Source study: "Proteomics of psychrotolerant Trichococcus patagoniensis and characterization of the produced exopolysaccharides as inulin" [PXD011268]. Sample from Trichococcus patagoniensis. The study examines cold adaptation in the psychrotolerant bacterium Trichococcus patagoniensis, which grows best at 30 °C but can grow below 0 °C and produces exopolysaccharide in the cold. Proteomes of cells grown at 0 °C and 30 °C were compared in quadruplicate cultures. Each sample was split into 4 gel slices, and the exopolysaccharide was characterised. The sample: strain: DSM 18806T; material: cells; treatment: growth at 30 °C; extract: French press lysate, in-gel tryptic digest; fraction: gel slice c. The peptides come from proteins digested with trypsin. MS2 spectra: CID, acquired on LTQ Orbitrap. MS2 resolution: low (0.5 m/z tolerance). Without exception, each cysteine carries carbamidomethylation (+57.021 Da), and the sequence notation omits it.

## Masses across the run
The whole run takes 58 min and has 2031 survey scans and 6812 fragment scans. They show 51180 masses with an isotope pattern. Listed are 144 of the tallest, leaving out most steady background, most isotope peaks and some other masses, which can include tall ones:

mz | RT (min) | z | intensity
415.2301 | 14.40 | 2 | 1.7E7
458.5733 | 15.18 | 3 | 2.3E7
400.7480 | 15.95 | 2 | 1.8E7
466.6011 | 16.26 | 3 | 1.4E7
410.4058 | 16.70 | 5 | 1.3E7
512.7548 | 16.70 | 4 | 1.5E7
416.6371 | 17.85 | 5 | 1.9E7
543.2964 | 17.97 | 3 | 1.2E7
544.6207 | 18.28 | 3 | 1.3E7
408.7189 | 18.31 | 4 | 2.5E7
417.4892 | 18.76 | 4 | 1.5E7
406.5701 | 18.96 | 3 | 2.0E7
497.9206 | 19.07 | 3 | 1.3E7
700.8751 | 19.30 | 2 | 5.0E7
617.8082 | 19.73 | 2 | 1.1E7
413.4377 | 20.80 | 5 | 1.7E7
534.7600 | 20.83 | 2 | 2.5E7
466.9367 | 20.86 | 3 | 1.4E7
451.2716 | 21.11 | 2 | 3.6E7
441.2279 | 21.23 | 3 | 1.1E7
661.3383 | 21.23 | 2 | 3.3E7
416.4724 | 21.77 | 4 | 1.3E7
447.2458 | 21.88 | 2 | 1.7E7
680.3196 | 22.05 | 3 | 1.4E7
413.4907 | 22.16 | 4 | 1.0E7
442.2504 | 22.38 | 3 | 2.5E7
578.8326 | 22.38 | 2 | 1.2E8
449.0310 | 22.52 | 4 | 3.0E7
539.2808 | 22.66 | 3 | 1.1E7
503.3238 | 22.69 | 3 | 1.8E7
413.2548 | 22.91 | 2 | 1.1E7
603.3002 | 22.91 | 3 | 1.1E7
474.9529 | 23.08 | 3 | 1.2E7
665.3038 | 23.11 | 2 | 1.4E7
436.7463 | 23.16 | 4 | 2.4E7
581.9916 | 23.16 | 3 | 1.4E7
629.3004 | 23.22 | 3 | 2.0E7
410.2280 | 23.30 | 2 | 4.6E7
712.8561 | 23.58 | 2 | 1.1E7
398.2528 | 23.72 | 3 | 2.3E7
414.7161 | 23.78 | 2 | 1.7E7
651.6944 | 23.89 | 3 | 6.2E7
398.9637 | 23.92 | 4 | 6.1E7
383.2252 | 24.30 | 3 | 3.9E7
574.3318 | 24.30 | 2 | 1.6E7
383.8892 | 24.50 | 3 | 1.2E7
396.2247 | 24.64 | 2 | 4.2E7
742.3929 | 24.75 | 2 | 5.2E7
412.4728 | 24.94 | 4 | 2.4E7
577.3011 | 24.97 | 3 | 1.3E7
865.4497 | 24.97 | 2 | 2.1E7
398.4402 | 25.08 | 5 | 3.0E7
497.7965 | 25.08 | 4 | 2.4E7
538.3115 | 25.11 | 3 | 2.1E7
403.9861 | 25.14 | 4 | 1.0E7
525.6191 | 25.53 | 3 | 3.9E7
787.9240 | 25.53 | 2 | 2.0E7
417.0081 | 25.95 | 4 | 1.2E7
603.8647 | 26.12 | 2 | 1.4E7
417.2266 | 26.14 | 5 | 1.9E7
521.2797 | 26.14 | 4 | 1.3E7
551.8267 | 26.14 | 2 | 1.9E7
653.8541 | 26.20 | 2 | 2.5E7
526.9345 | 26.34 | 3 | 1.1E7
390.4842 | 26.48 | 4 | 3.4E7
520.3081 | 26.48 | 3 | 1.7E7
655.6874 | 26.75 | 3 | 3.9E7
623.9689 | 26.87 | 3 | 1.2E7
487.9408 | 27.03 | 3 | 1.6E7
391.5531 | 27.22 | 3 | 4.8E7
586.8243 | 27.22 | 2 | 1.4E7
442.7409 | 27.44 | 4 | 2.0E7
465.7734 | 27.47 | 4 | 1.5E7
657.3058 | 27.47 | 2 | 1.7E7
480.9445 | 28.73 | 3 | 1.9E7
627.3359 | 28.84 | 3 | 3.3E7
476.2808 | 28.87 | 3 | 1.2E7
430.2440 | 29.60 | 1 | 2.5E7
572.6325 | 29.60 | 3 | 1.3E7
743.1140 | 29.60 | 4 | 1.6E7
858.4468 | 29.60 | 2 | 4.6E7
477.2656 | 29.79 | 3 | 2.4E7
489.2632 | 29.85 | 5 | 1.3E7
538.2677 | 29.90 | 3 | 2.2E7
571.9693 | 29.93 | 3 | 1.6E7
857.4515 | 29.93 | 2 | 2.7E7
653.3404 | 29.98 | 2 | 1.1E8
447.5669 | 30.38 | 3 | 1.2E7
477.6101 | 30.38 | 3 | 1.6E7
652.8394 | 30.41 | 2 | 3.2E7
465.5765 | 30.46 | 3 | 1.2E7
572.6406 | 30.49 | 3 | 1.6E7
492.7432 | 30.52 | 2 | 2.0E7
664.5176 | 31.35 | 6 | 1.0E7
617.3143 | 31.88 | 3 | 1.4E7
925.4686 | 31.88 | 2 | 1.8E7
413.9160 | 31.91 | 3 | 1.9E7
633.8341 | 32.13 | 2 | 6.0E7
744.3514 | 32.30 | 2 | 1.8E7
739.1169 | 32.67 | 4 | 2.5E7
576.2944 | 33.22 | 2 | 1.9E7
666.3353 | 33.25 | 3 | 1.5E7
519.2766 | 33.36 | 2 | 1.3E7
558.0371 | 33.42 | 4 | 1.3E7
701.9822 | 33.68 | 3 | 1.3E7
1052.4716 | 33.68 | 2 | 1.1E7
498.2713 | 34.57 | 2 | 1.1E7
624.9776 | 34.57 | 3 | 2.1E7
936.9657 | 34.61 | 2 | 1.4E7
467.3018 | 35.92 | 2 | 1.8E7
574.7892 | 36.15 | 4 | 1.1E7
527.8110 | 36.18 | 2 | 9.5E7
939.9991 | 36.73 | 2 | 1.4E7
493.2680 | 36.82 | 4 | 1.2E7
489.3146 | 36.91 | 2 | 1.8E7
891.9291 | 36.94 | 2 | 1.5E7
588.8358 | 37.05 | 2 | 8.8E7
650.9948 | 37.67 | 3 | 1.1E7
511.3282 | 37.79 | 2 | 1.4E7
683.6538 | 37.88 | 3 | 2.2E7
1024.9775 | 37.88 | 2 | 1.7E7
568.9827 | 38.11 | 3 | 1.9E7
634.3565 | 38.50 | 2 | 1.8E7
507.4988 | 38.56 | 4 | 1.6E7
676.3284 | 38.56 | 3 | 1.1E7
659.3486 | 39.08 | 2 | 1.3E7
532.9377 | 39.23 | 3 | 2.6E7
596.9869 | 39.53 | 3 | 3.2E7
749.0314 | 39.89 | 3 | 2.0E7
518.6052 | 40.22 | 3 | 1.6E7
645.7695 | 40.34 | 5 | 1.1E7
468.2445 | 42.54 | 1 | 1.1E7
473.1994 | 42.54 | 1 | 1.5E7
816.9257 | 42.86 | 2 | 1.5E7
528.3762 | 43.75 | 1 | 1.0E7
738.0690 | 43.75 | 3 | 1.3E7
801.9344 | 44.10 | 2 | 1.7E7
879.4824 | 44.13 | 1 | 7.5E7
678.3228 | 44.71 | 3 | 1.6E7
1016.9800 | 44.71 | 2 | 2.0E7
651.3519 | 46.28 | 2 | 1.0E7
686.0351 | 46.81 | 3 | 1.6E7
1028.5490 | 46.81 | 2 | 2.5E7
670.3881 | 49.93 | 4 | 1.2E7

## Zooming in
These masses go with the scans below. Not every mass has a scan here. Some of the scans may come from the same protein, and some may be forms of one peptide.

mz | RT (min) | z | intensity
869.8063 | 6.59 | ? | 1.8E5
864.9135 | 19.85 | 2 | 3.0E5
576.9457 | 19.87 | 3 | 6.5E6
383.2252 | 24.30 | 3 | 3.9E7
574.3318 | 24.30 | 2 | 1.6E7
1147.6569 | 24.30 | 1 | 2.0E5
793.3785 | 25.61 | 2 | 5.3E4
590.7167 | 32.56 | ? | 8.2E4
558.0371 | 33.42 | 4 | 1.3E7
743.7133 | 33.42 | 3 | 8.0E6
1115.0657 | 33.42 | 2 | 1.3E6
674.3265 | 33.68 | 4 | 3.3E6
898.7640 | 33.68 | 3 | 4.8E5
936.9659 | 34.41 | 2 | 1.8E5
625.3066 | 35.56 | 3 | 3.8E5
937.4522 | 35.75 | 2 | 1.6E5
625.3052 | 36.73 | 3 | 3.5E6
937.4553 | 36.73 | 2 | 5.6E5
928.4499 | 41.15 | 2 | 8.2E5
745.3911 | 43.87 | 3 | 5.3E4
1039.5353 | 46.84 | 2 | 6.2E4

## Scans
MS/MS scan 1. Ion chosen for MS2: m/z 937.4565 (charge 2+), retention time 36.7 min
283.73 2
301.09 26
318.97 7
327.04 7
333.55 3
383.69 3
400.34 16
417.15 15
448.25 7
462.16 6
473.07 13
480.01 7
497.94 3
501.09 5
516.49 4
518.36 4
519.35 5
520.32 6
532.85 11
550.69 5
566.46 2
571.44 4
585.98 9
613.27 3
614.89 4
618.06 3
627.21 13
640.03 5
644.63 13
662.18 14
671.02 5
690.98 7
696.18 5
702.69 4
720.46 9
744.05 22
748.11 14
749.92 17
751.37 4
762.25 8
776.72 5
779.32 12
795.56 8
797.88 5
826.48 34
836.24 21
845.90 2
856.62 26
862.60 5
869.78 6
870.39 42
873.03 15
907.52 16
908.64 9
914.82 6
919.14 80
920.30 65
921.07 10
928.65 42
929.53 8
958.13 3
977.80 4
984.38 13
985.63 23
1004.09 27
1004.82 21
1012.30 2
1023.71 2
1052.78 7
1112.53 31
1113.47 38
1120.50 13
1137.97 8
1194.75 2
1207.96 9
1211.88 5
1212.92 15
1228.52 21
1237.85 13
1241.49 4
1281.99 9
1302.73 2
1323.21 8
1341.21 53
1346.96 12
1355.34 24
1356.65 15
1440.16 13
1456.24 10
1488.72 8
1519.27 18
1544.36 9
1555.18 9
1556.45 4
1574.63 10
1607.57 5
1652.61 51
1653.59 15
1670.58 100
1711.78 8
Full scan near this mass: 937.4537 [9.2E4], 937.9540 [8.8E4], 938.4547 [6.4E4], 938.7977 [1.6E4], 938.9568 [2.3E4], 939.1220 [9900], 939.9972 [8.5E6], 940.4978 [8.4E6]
Proposed peptides:
#1 FNGDVEVKDGFFTVN(+0.98)GK - good, 95%
Source protein: Glyceraldehyde-3-phosphate dehydrogenase (C8U37_105161, A0A2T5IN64)
Assignments: {"519.35": "y5", "870.39": "y8", "1113.47": "y10", "1341.21": "y12", "662.18": "b6", "1355.34": "b12", "1670.58": "b15", "501.09": "y5-18", "417.15": "b4-17", "744.05": "b7-17", "1652.61": "b15-18", "301.09": "b3-18 or y3-18", "928.65": "precursor-18^2"}

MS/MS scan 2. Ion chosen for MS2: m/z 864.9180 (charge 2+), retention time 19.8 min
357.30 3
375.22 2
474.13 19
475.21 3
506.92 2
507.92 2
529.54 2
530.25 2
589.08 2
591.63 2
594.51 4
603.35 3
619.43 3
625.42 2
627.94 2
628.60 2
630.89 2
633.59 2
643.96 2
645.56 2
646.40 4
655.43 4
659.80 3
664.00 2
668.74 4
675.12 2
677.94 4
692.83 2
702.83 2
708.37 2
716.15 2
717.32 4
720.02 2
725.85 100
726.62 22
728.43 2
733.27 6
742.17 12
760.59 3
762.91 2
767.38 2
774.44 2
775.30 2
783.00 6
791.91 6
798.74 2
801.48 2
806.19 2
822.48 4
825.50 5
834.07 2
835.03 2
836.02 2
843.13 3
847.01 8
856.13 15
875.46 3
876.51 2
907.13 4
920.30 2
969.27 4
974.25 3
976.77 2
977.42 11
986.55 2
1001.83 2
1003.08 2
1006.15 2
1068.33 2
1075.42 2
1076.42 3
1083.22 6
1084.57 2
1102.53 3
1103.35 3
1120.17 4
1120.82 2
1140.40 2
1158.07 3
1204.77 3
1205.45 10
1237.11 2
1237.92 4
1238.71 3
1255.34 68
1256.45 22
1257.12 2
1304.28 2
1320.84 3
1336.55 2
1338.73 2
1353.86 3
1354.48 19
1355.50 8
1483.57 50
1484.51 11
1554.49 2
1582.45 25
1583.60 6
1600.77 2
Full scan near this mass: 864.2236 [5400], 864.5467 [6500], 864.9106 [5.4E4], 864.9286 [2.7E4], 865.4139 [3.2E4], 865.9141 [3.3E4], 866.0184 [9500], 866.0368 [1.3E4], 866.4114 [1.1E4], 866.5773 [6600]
Proposed peptides:
#1 YDTTQGRFNGDVEVK - firm, 99%
Source protein: Glyceraldehyde-3-phosphate dehydrogenase (C8U37_105161, A0A2T5IN64)
Assignments: {"375.22": "y3", "474.13": "y4", "725.85": "y13^2", "969.27": "b8", "1083.22": "b9", "1140.40": "b10", "1255.34": "b11", "1354.48": "b12", "1483.57": "b13", "1582.45": "b14", "1102.53": "y10-18", "1103.35": "y10-17", "742.17": "y7-18 or b13^2", "475.21": "y4 iso1", "1256.45": "b11 iso1", "1355.50": "b12 iso1", "1484.51": "b13 iso1", "1583.60": "b14 iso1"}

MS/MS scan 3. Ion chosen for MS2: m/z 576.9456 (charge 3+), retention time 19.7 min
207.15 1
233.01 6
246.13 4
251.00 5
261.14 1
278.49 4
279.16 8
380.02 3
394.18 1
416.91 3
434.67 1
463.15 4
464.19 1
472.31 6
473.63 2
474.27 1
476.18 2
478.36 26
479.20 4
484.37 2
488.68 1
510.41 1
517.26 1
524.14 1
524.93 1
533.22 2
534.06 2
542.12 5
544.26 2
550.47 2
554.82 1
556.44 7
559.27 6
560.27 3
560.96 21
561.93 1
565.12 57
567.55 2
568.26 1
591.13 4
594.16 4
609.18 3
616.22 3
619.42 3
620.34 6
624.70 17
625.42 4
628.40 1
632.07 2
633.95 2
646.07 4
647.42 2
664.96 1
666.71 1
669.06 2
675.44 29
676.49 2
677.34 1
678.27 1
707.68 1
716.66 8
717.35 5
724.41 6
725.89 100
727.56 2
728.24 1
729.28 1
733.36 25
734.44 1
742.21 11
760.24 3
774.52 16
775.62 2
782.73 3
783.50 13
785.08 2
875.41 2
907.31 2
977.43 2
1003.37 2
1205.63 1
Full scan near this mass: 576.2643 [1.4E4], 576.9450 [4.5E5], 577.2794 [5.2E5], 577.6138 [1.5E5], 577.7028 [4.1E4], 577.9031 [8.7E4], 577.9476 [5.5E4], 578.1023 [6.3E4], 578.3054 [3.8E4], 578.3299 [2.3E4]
Proposed peptides:
#1 YDTTQGRFNGDVEVK - firm, 99%
Source protein: Glyceraldehyde-3-phosphate dehydrogenase (C8U37_105161, A0A2T5IN64)
Assignments: {"246.13": "y2", "760.24": "y7", "560.96": "y10^2", "624.70": "y11^2", "675.44": "y12^2", "725.89": "y13^2", "783.50": "y14^2", "279.16": "b2", "380.02": "b3", "609.18": "b5", "742.21": "b13^2", "478.36": "y13-18^3", "774.52": "y14-18^2", "463.15": "b4-18", "619.42": "b11-18^2", "733.36": "b13-18^2", "251.00": "a2", "464.19": "b4-18 iso1"}

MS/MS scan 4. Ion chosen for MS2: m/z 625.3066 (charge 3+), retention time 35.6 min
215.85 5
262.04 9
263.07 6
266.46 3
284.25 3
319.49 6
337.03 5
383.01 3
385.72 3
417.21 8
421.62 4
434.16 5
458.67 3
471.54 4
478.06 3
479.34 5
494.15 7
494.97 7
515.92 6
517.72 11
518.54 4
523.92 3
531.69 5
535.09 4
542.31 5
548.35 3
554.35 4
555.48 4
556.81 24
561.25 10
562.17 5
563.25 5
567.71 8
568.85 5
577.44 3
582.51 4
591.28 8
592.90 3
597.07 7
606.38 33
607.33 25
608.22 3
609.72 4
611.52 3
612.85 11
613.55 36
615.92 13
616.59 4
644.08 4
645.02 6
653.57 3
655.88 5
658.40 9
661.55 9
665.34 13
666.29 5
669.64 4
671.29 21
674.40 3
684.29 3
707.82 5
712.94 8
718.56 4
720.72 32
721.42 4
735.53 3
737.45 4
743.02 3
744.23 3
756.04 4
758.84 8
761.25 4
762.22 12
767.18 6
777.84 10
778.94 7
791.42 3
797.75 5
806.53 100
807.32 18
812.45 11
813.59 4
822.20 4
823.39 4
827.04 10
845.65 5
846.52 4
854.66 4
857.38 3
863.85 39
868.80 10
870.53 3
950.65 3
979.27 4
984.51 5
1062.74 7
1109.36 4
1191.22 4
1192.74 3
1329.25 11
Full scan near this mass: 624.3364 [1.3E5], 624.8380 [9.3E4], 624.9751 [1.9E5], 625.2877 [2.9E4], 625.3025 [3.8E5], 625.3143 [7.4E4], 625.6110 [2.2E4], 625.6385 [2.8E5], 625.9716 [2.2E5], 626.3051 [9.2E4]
Proposed peptides:
#1 FN(+0.98)GDVEVKDGFFTVNGK - good, 90%
Source protein: Glyceraldehyde-3-phosphate dehydrogenase (C8U37_105161, A0A2T5IN64)
Assignments: {"665.34": "y6", "812.45": "y7", "984.51": "y9", "556.81": "y10^2", "606.38": "y11^2", "671.29": "y12^2", "720.72": "y13^2", "777.84": "y14^2", "806.53": "y15^2", "863.85": "y16^2", "762.22": "b7", "827.04": "b15-18^2", "666.29": "y6 iso1", "813.59": "y7 iso1"}

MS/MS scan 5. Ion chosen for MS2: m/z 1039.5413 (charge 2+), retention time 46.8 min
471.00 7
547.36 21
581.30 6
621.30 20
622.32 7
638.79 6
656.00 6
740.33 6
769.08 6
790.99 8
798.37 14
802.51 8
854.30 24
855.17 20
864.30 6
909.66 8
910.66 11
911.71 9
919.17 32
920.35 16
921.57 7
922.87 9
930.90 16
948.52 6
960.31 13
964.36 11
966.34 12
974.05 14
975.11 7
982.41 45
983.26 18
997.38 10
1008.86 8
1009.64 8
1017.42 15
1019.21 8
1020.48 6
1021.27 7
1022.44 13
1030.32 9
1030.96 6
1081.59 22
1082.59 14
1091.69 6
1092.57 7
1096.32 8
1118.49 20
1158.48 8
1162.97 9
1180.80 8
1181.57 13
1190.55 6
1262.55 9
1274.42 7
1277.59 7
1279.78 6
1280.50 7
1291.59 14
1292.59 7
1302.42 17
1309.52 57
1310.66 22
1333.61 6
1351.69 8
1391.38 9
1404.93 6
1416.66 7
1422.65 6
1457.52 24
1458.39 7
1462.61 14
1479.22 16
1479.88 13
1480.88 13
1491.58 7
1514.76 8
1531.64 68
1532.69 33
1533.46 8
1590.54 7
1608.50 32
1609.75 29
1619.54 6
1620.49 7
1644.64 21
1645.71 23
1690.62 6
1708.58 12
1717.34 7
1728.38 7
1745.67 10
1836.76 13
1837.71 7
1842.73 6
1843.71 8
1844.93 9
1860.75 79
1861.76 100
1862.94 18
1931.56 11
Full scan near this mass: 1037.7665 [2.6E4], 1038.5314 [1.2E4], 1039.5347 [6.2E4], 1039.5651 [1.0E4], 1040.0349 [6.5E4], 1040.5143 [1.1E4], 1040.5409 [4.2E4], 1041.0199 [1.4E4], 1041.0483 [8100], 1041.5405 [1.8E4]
Proposed peptides: no confident match

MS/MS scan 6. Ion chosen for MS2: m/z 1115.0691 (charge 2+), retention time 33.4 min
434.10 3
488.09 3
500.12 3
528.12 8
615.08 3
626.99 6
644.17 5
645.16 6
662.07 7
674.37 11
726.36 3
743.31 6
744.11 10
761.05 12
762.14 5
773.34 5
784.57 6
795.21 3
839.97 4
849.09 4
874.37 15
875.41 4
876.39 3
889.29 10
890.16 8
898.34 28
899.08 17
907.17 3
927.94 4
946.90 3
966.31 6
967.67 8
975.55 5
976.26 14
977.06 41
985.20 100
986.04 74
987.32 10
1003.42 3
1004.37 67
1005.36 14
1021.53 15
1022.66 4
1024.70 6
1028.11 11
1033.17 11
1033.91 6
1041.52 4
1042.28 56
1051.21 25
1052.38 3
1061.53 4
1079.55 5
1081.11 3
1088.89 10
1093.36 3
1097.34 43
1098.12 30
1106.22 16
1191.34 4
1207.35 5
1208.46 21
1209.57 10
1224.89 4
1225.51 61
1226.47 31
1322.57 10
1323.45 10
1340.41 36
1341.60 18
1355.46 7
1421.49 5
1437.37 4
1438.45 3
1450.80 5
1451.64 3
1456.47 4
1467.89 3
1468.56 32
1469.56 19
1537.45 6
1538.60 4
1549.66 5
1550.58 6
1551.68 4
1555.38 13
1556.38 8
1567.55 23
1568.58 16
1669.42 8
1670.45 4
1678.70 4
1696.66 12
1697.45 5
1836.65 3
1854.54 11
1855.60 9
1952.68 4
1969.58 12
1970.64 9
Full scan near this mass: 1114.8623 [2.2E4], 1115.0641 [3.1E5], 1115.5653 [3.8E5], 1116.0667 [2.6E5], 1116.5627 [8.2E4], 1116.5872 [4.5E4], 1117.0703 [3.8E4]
Against scan 1, this peptide measures about 355.23 Da heavier. Recurring here: scan 1's b6 and b12. Shifted by that mass: scan 1's y5 to 874.37 (y8 here), y8 to 1225.51 (y11 here), y10 to 1468.56 (y13 here), y12 to 1696.66 (y15 here).
Proposed peptides:
#1 FNGDVEVKDGFFTVNGKDIK - firm, 99%
Source protein: Glyceraldehyde-3-phosphate dehydrogenase (C8U37_105161, A0A2T5IN64)
Assignments: {"674.37": "y6", "773.34": "y7", "874.37": "y8", "1021.53": "y9", "1225.51": "y11", "1340.41": "y12", "1468.56": "y13", "1567.55": "y14", "1696.66": "y15", "898.34": "y16^2", "1041.52": "y19^2", "434.10": "b4", "662.07": "b6", "761.05": "b7", "889.29": "b8", "1004.37": "b9", "1061.53": "b10", "1208.46": "b11", "1355.46": "b12", "1456.47": "b13", "1555.38": "b14", "1854.54": "b17", "1969.58": "b18", "985.20": "b18^2", "1042.28": "b19^2", "1003.42": "y9-18", "1322.57": "y12-18", "1549.66": "y14-18", "1678.70": "y15-18", "644.17": "b6-18", "645.16": "b6-17", "743.31": "b7-18", "744.11": "b7-17", "987.32": "b9-17", "1191.34": "b11-17", "1836.65": "b17-18", "1952.68": "b18-17", "976.26": "a9", "1106.22": "precursor-18^2", "762.14": "b7 iso1", "875.41": "y8 iso1", "1005.36": "b9 iso1", "1022.66": "y9 iso1", "1209.57": "b11 iso1", "1226.47": "y11 iso1", "1323.45": "y12-18 iso1", "1341.60": "y12 iso1", "1469.56": "y13 iso1", "1556.38": "b14 iso1", "1568.58": "y14 iso1", "1855.60": "b17 iso1", "1970.64": "b18 iso1"}

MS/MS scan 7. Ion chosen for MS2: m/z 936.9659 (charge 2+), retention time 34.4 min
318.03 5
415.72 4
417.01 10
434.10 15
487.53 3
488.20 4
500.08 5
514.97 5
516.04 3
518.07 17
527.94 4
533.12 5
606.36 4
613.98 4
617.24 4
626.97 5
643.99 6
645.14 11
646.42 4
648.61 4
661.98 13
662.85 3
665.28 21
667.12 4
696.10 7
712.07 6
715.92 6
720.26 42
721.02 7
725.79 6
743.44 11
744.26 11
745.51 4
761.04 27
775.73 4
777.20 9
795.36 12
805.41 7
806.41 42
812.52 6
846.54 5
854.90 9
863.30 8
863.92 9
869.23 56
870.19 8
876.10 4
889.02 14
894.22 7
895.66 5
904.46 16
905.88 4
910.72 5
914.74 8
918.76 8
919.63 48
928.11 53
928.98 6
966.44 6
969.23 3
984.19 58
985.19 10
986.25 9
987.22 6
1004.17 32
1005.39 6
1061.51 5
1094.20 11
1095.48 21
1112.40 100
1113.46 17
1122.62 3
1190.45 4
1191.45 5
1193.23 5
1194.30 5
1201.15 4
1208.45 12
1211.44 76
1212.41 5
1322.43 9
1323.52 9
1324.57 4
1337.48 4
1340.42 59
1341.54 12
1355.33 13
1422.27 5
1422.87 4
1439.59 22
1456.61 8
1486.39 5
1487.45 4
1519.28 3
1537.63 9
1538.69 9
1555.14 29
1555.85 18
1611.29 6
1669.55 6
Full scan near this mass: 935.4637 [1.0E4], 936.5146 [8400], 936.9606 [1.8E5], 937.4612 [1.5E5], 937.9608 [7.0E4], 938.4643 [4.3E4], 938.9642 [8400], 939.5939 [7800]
Against scan 4, this peptide measures about 0.98 Da lighter. Recurring here: scan 4's y6, y9, y11^2, y13^2 and y15^2.
Proposed peptides:
#1 FNGDVEVKDGFFTVNGK - firm, 99%
Source protein: Glyceraldehyde-3-phosphate dehydrogenase (C8U37_105161, A0A2T5IN64)
Assignments: {"318.03": "y3", "518.07": "y5", "665.28": "y6", "869.23": "y8", "984.19": "y9", "1112.40": "y10", "1211.44": "y11", "606.36": "y11^2", "1340.42": "y12", "1439.59": "y13", "720.26": "y13^2", "806.41": "y15^2", "863.30": "y16^2", "434.10": "b4", "533.12": "b5", "661.98": "b6", "761.04": "b7", "889.02": "b8", "1004.17": "b9", "1208.45": "b11", "1355.33": "b12", "1456.61": "b13", "1669.55": "b15", "500.08": "y5-18", "1095.48": "y10-17", "1322.43": "y12-18", "514.97": "b5-18", "643.99": "b6-18", "645.14": "b6-17", "744.26": "b7-17", "1190.45": "b11-18", "1191.45": "b11-17", "1337.48": "b12-18", "417.01": "y4 or b4-17", "1537.63": "b14-18 or y14-17", "928.11": "precursor-18^2", "662.85": "b6 iso1", "870.19": "y8 iso1", "985.19": "y9 iso1", "1113.46": "y10 iso1", "1212.41": "y11 iso1", "1323.52": "y12-18 iso1", "1341.54": "y12 iso1"}

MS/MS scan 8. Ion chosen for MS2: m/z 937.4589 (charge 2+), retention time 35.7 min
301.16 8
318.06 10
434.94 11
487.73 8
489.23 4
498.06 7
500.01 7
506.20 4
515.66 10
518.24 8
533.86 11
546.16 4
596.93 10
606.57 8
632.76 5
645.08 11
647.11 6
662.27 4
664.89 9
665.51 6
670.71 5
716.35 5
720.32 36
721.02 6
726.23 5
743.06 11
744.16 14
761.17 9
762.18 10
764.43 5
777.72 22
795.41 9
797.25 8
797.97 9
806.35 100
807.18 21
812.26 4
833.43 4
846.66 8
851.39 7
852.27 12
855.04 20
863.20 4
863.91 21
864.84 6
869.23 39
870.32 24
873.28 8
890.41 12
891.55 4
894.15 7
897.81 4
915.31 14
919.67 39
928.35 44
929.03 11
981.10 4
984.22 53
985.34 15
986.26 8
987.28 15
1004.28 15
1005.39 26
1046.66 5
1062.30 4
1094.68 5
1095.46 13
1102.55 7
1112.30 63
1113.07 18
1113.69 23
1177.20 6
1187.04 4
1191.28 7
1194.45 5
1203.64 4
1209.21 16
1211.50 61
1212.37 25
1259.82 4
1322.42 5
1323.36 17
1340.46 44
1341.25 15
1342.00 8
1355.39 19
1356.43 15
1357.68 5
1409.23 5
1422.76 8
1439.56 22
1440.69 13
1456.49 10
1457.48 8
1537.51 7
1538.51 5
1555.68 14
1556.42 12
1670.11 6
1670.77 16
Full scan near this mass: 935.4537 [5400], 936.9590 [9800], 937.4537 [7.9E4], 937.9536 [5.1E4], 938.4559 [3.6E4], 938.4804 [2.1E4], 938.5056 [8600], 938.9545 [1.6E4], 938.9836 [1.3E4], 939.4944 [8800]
Same neutral mass as scan 4, in a different charge state and at about the same time. The peaks in common include scan 4's b7, y7, y9, y13^2, y14^2, y15^2 and y16^2.
Proposed peptides:
#1 FN(+0.98)GDVEVKDGFFTVNGK - firm, 98%
Source protein: Glyceraldehyde-3-phosphate dehydrogenase (C8U37_105161, A0A2T5IN64)
Assignments: {"318.06": "y3", "518.24": "y5", "812.26": "y7", "869.23": "y8", "984.22": "y9", "1112.30": "y10", "1211.50": "y11", "1340.46": "y12", "670.71": "y12^2", "1439.56": "y13", "720.32": "y13^2", "777.72": "y14^2", "806.35": "y15^2", "863.91": "y16^2", "434.94": "b4", "533.86": "b5", "762.18": "b7", "890.41": "b8", "1005.39": "b9", "1062.30": "b10", "1209.21": "b11", "1556.42": "b14", "1670.77": "b15", "500.01": "y5-18", "647.11": "y6-18", "851.39": "y8-18", "852.27": "y8-17", "1095.46": "y10-17", "1194.45": "y11-17", "1322.42": "y12-18", "1537.51": "y14-17", "645.08": "b6-18", "744.16": "b7-18", "873.28": "b8-17", "987.28": "b9-18", "1191.28": "b11-18", "928.35": "precursor-18^2", "870.32": "y8 iso1", "891.55": "b8 iso1", "985.34": "y9 iso1", "1212.37": "y11 iso1", "1440.69": "y13 iso1"}

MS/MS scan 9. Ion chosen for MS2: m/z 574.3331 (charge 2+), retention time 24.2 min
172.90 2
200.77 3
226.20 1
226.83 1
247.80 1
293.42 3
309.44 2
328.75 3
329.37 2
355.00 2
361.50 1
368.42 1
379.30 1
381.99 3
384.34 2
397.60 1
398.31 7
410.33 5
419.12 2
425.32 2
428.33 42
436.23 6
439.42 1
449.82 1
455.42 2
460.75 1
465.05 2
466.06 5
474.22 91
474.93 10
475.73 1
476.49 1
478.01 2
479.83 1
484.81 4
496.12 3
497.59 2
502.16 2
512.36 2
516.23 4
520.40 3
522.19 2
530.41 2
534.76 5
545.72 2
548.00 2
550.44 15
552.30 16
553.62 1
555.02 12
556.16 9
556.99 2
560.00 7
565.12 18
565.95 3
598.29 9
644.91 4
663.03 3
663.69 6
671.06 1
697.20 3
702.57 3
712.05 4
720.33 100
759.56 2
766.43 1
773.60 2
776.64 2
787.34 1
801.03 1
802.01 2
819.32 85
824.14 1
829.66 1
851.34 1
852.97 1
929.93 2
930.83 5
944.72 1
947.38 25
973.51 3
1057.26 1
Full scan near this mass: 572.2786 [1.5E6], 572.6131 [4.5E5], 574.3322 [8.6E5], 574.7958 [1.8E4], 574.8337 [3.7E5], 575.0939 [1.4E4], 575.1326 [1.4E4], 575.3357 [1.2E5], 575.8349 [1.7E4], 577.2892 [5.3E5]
Proposed peptides:
#1 TVKVGINGFGR - firm, 99%
Source protein: Glyceraldehyde-3-phosphate dehydrogenase (C8U37_105161, A0A2T5IN64)
Assignments: {"436.23": "y4", "550.44": "y5", "720.33": "y7", "819.32": "y8", "947.38": "y9", "474.22": "y9^2", "329.37": "b3", "428.33": "b4", "598.29": "b6", "973.51": "b10", "565.12": "precursor-18^2"}

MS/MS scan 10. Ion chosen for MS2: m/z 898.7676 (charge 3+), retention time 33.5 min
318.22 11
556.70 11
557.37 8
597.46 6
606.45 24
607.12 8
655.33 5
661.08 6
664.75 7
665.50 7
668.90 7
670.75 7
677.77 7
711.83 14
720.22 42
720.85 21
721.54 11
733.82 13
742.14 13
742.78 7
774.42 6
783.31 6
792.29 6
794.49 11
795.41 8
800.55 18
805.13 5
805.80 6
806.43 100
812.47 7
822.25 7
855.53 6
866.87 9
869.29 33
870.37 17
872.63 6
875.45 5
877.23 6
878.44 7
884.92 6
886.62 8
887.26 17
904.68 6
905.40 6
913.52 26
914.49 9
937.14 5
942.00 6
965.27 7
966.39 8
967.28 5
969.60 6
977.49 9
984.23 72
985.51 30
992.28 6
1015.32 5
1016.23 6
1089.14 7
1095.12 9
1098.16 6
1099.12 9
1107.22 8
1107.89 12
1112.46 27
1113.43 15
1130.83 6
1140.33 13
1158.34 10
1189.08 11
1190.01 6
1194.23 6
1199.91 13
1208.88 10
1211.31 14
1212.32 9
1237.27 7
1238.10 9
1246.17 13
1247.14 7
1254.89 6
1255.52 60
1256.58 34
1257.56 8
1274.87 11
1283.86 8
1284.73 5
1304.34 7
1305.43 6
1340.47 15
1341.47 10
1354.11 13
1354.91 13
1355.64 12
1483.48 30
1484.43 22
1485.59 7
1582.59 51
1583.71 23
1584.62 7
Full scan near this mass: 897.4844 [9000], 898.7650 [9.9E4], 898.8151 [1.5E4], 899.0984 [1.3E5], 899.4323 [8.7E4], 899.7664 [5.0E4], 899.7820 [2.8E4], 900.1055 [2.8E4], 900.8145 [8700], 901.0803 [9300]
Relative to scan 7, the neutral mass is about 821.36 Da heavier. Shared peaks include that scan's y8, y9, y10, y11, y11^2, y12, y13^2 and y15^2. Moved by the same mass: scan 7's b4 to 1255.52 (b11 here), b6 to 1483.48 (b13 here), b7 to 1582.59 (b14 here).
Proposed peptides:
#1 YDTTQGRFNGDVEVKDGFFTVNGK - firm, 99%
Source protein: Glyceraldehyde-3-phosphate dehydrogenase (C8U37_105161, A0A2T5IN64)
Assignments: {"318.22": "y3", "812.47": "y7", "869.29": "y8", "984.23": "y9", "1112.46": "y10", "556.70": "y10^2", "1211.31": "y11", "606.45": "y11^2", "1340.47": "y12", "670.75": "y12^2", "720.22": "y13^2", "806.43": "y15^2", "1107.89": "y20^2", "1158.34": "y21^2", "1208.88": "y22^2", "822.25": "b7", "1140.33": "b10", "1255.52": "b11", "677.77": "b12^2", "1483.48": "b13", "742.14": "b13^2", "1582.59": "b14", "913.52": "b16^2", "942.00": "b17^2", "1089.14": "b19^2", "1189.08": "b21^2", "1246.17": "b22^2", "1274.87": "b23^2", "966.39": "y9-18", "805.13": "b7-17", "870.37": "y8 iso1", "1113.43": "y10 iso1", "1212.32": "y11 iso1", "1256.58": "b11 iso1", "1341.47": "y12 iso1", "1484.43": "b13 iso1", "1583.71": "b14 iso1"}

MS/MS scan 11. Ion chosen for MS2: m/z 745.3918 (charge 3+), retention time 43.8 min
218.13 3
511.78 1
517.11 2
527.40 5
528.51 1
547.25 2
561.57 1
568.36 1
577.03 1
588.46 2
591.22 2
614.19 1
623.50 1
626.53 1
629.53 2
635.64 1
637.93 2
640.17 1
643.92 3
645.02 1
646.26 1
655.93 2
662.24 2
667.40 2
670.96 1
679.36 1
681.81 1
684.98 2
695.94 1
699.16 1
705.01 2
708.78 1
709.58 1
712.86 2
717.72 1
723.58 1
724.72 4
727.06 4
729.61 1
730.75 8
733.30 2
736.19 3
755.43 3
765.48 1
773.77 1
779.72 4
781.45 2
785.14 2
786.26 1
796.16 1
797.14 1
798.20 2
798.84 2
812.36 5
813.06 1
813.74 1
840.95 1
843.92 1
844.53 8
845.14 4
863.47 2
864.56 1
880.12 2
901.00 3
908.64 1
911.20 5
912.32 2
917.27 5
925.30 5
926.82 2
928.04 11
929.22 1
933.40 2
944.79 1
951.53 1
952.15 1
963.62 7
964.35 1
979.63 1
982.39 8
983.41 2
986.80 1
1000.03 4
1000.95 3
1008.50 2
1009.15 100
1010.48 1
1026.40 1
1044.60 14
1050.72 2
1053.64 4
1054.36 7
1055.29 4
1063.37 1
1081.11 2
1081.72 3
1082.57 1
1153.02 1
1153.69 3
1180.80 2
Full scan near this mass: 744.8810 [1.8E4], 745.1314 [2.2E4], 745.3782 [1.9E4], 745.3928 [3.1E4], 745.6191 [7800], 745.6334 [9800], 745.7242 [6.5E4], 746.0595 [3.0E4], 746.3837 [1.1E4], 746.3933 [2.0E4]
Proposed peptides:
#1 RIQEVEGIEVVAINDLTDAK plus a sodium ion in place of a proton (+21.982 Da), site not determined - good, 90%
Source protein: Glyceraldehyde-3-phosphate dehydrogenase (C8U37_105161, A0A2T5IN64)
Assignments: {"218.13": "y2", "547.25": "y5", "798.20": "y7", "911.20": "y8", "982.39": "y9", "527.40": "b4", "755.43": "b6", "812.36": "b7", "925.30": "b8", "1054.36": "b9", "1153.69": "b10", "844.53": "b15^2", "901.00": "b16^2", "1009.15": "b18^2", "1044.60": "b19^2", "528.51": "b4 iso1", "912.32": "y8 iso1", "983.41": "y9 iso1", "1055.29": "b9 iso1"}

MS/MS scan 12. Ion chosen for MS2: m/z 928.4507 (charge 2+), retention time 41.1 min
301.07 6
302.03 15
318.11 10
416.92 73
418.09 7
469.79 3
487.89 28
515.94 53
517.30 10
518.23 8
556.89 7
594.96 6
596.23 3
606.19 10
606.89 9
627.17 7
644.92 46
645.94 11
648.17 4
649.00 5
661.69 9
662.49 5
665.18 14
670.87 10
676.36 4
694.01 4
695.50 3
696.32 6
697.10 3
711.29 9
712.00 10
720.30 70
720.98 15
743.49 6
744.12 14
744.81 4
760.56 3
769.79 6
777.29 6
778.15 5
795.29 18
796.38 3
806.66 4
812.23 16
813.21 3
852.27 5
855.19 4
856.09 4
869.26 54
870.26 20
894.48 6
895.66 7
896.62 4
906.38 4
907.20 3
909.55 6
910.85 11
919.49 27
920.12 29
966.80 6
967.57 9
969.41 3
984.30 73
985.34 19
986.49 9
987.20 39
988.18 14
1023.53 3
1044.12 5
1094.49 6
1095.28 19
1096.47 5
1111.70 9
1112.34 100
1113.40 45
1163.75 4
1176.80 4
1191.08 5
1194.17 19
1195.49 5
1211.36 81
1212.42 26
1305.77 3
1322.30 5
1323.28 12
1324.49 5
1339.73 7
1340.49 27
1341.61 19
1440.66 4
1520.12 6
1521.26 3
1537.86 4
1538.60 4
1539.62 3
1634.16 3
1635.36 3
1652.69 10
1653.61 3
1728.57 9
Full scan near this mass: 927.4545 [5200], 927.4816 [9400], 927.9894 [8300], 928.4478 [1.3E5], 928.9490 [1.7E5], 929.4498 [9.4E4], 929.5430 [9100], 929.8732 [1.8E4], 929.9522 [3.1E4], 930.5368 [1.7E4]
Relative to scan 7, the neutral mass is about 17.03 Da lighter. Shared peaks include scan 7's y3, y6, y8, y9, y10, y11, y11^2 and y12. Moved by the same mass: that scan's b4 to 416.92, b5 to 515.94, b6 to 644.92, b7 to 744.12, b9 to 987.20.
Proposed peptides:
#1 FN(-17.03)GDVEVKDGFFTVNGK - fair, 75%
Source protein: Glyceraldehyde-3-phosphate dehydrogenase (C8U37_105161, A0A2T5IN64), if the peptide is right
Assignments: {"318.11": "y3", "665.18": "y6", "812.23": "y7", "869.26": "y8", "984.30": "y9", "1112.34": "y10", "1211.36": "y11", "606.19": "y11^2", "1340.49": "y12", "670.87": "y12^2", "302.03": "b3", "416.92": "b4", "515.94": "b5", "644.92": "b6", "744.12": "b7", "987.20": "b9", "1044.12": "b10", "1538.60": "b14", "1652.69": "b15", "648.17": "y6-17", "795.29": "y7-17", "852.27": "y8-17", "1095.28": "y10-17", "661.69": "y12-18^2", "627.17": "b6-18", "711.29": "y13-18^2 or b13-18^2", "720.30": "y13^2 or b13^2", "919.49": "precursor-18^2", "418.09": "b4 iso1", "645.94": "b6 iso1", "796.38": "y7-17 iso1", "813.21": "y7 iso1", "870.26": "y8 iso1", "985.34": "y9 iso1", "988.18": "b9 iso1", "1096.47": "y10-17 iso1", "1113.40": "y10 iso1", "1212.42": "y11 iso1", "1341.61": "y12 iso1", "1539.62": "b14 iso1", "1653.61": "b15 iso1"}

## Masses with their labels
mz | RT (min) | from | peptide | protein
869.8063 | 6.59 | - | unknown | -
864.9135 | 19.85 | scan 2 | YDTTQGRFNGDVEVK | Glyceraldehyde-3-phosphate dehydrogenase (A0A2T5IN64)
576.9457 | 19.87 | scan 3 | YDTTQGRFNGDVEVK | Glyceraldehyde-3-phosphate dehydrogenase (A0A2T5IN64)
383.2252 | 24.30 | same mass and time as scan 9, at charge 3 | TVKVGINGFGR | Glyceraldehyde-3-phosphate dehydrogenase (A0A2T5IN64)
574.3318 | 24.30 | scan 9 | TVKVGINGFGR | Glyceraldehyde-3-phosphate dehydrogenase (A0A2T5IN64)
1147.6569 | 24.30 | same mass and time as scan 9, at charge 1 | TVKVGINGFGR | Glyceraldehyde-3-phosphate dehydrogenase (A0A2T5IN64)
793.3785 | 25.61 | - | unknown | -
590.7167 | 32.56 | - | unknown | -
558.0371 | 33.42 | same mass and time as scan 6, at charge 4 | FNGDVEVKDGFFTVNGKDIK | Glyceraldehyde-3-phosphate dehydrogenase (A0A2T5IN64)
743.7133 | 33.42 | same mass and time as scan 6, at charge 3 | FNGDVEVKDGFFTVNGKDIK | Glyceraldehyde-3-phosphate dehydrogenase (A0A2T5IN64)
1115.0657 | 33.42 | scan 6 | FNGDVEVKDGFFTVNGKDIK | Glyceraldehyde-3-phosphate dehydrogenase (A0A2T5IN64)
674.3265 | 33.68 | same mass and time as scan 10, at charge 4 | YDTTQGRFNGDVEVKDGFFTVNGK | Glyceraldehyde-3-phosphate dehydrogenase (A0A2T5IN64)
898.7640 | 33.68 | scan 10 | YDTTQGRFNGDVEVKDGFFTVNGK | Glyceraldehyde-3-phosphate dehydrogenase (A0A2T5IN64)
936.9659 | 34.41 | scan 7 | FNGDVEVKDGFFTVNGK | Glyceraldehyde-3-phosphate dehydrogenase (A0A2T5IN64)
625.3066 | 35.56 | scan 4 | FN(+0.98)GDVEVKDGFFTVNGK | Glyceraldehyde-3-phosphate dehydrogenase (A0A2T5IN64)
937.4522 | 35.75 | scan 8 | FN(+0.98)GDVEVKDGFFTVNGK | Glyceraldehyde-3-phosphate dehydrogenase (A0A2T5IN64)
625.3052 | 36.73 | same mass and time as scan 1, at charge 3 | FNGDVEVKDGFFTVN(+0.98)GK | Glyceraldehyde-3-phosphate dehydrogenase (A0A2T5IN64)
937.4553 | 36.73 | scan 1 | FNGDVEVKDGFFTVN(+0.98)GK | Glyceraldehyde-3-phosphate dehydrogenase (A0A2T5IN64)
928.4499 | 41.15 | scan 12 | FN(-17.03)GDVEVKDGFFTVNGK (uncertain) | Glyceraldehyde-3-phosphate dehydrogenase (A0A2T5IN64), if the peptide is right
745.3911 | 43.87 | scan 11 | RIQEVEGIEVVAINDLTDAK, carrying a sodium ion in place of a proton (+21.982 Da) at an undetermined site | Glyceraldehyde-3-phosphate dehydrogenase (A0A2T5IN64)
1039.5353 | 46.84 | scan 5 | unknown | -

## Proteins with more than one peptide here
- Scans 1, 2, 3, 4, 6, 7, 8, 9, 10 and 11: 6 peptides of Glyceraldehyde-3-phosphate dehydrogenase (C8U37_105161, A0A2T5IN64). These scans cover residues 2-12, 20-39 and 47-73 of its 333 residues. Scan 12 may belong here too.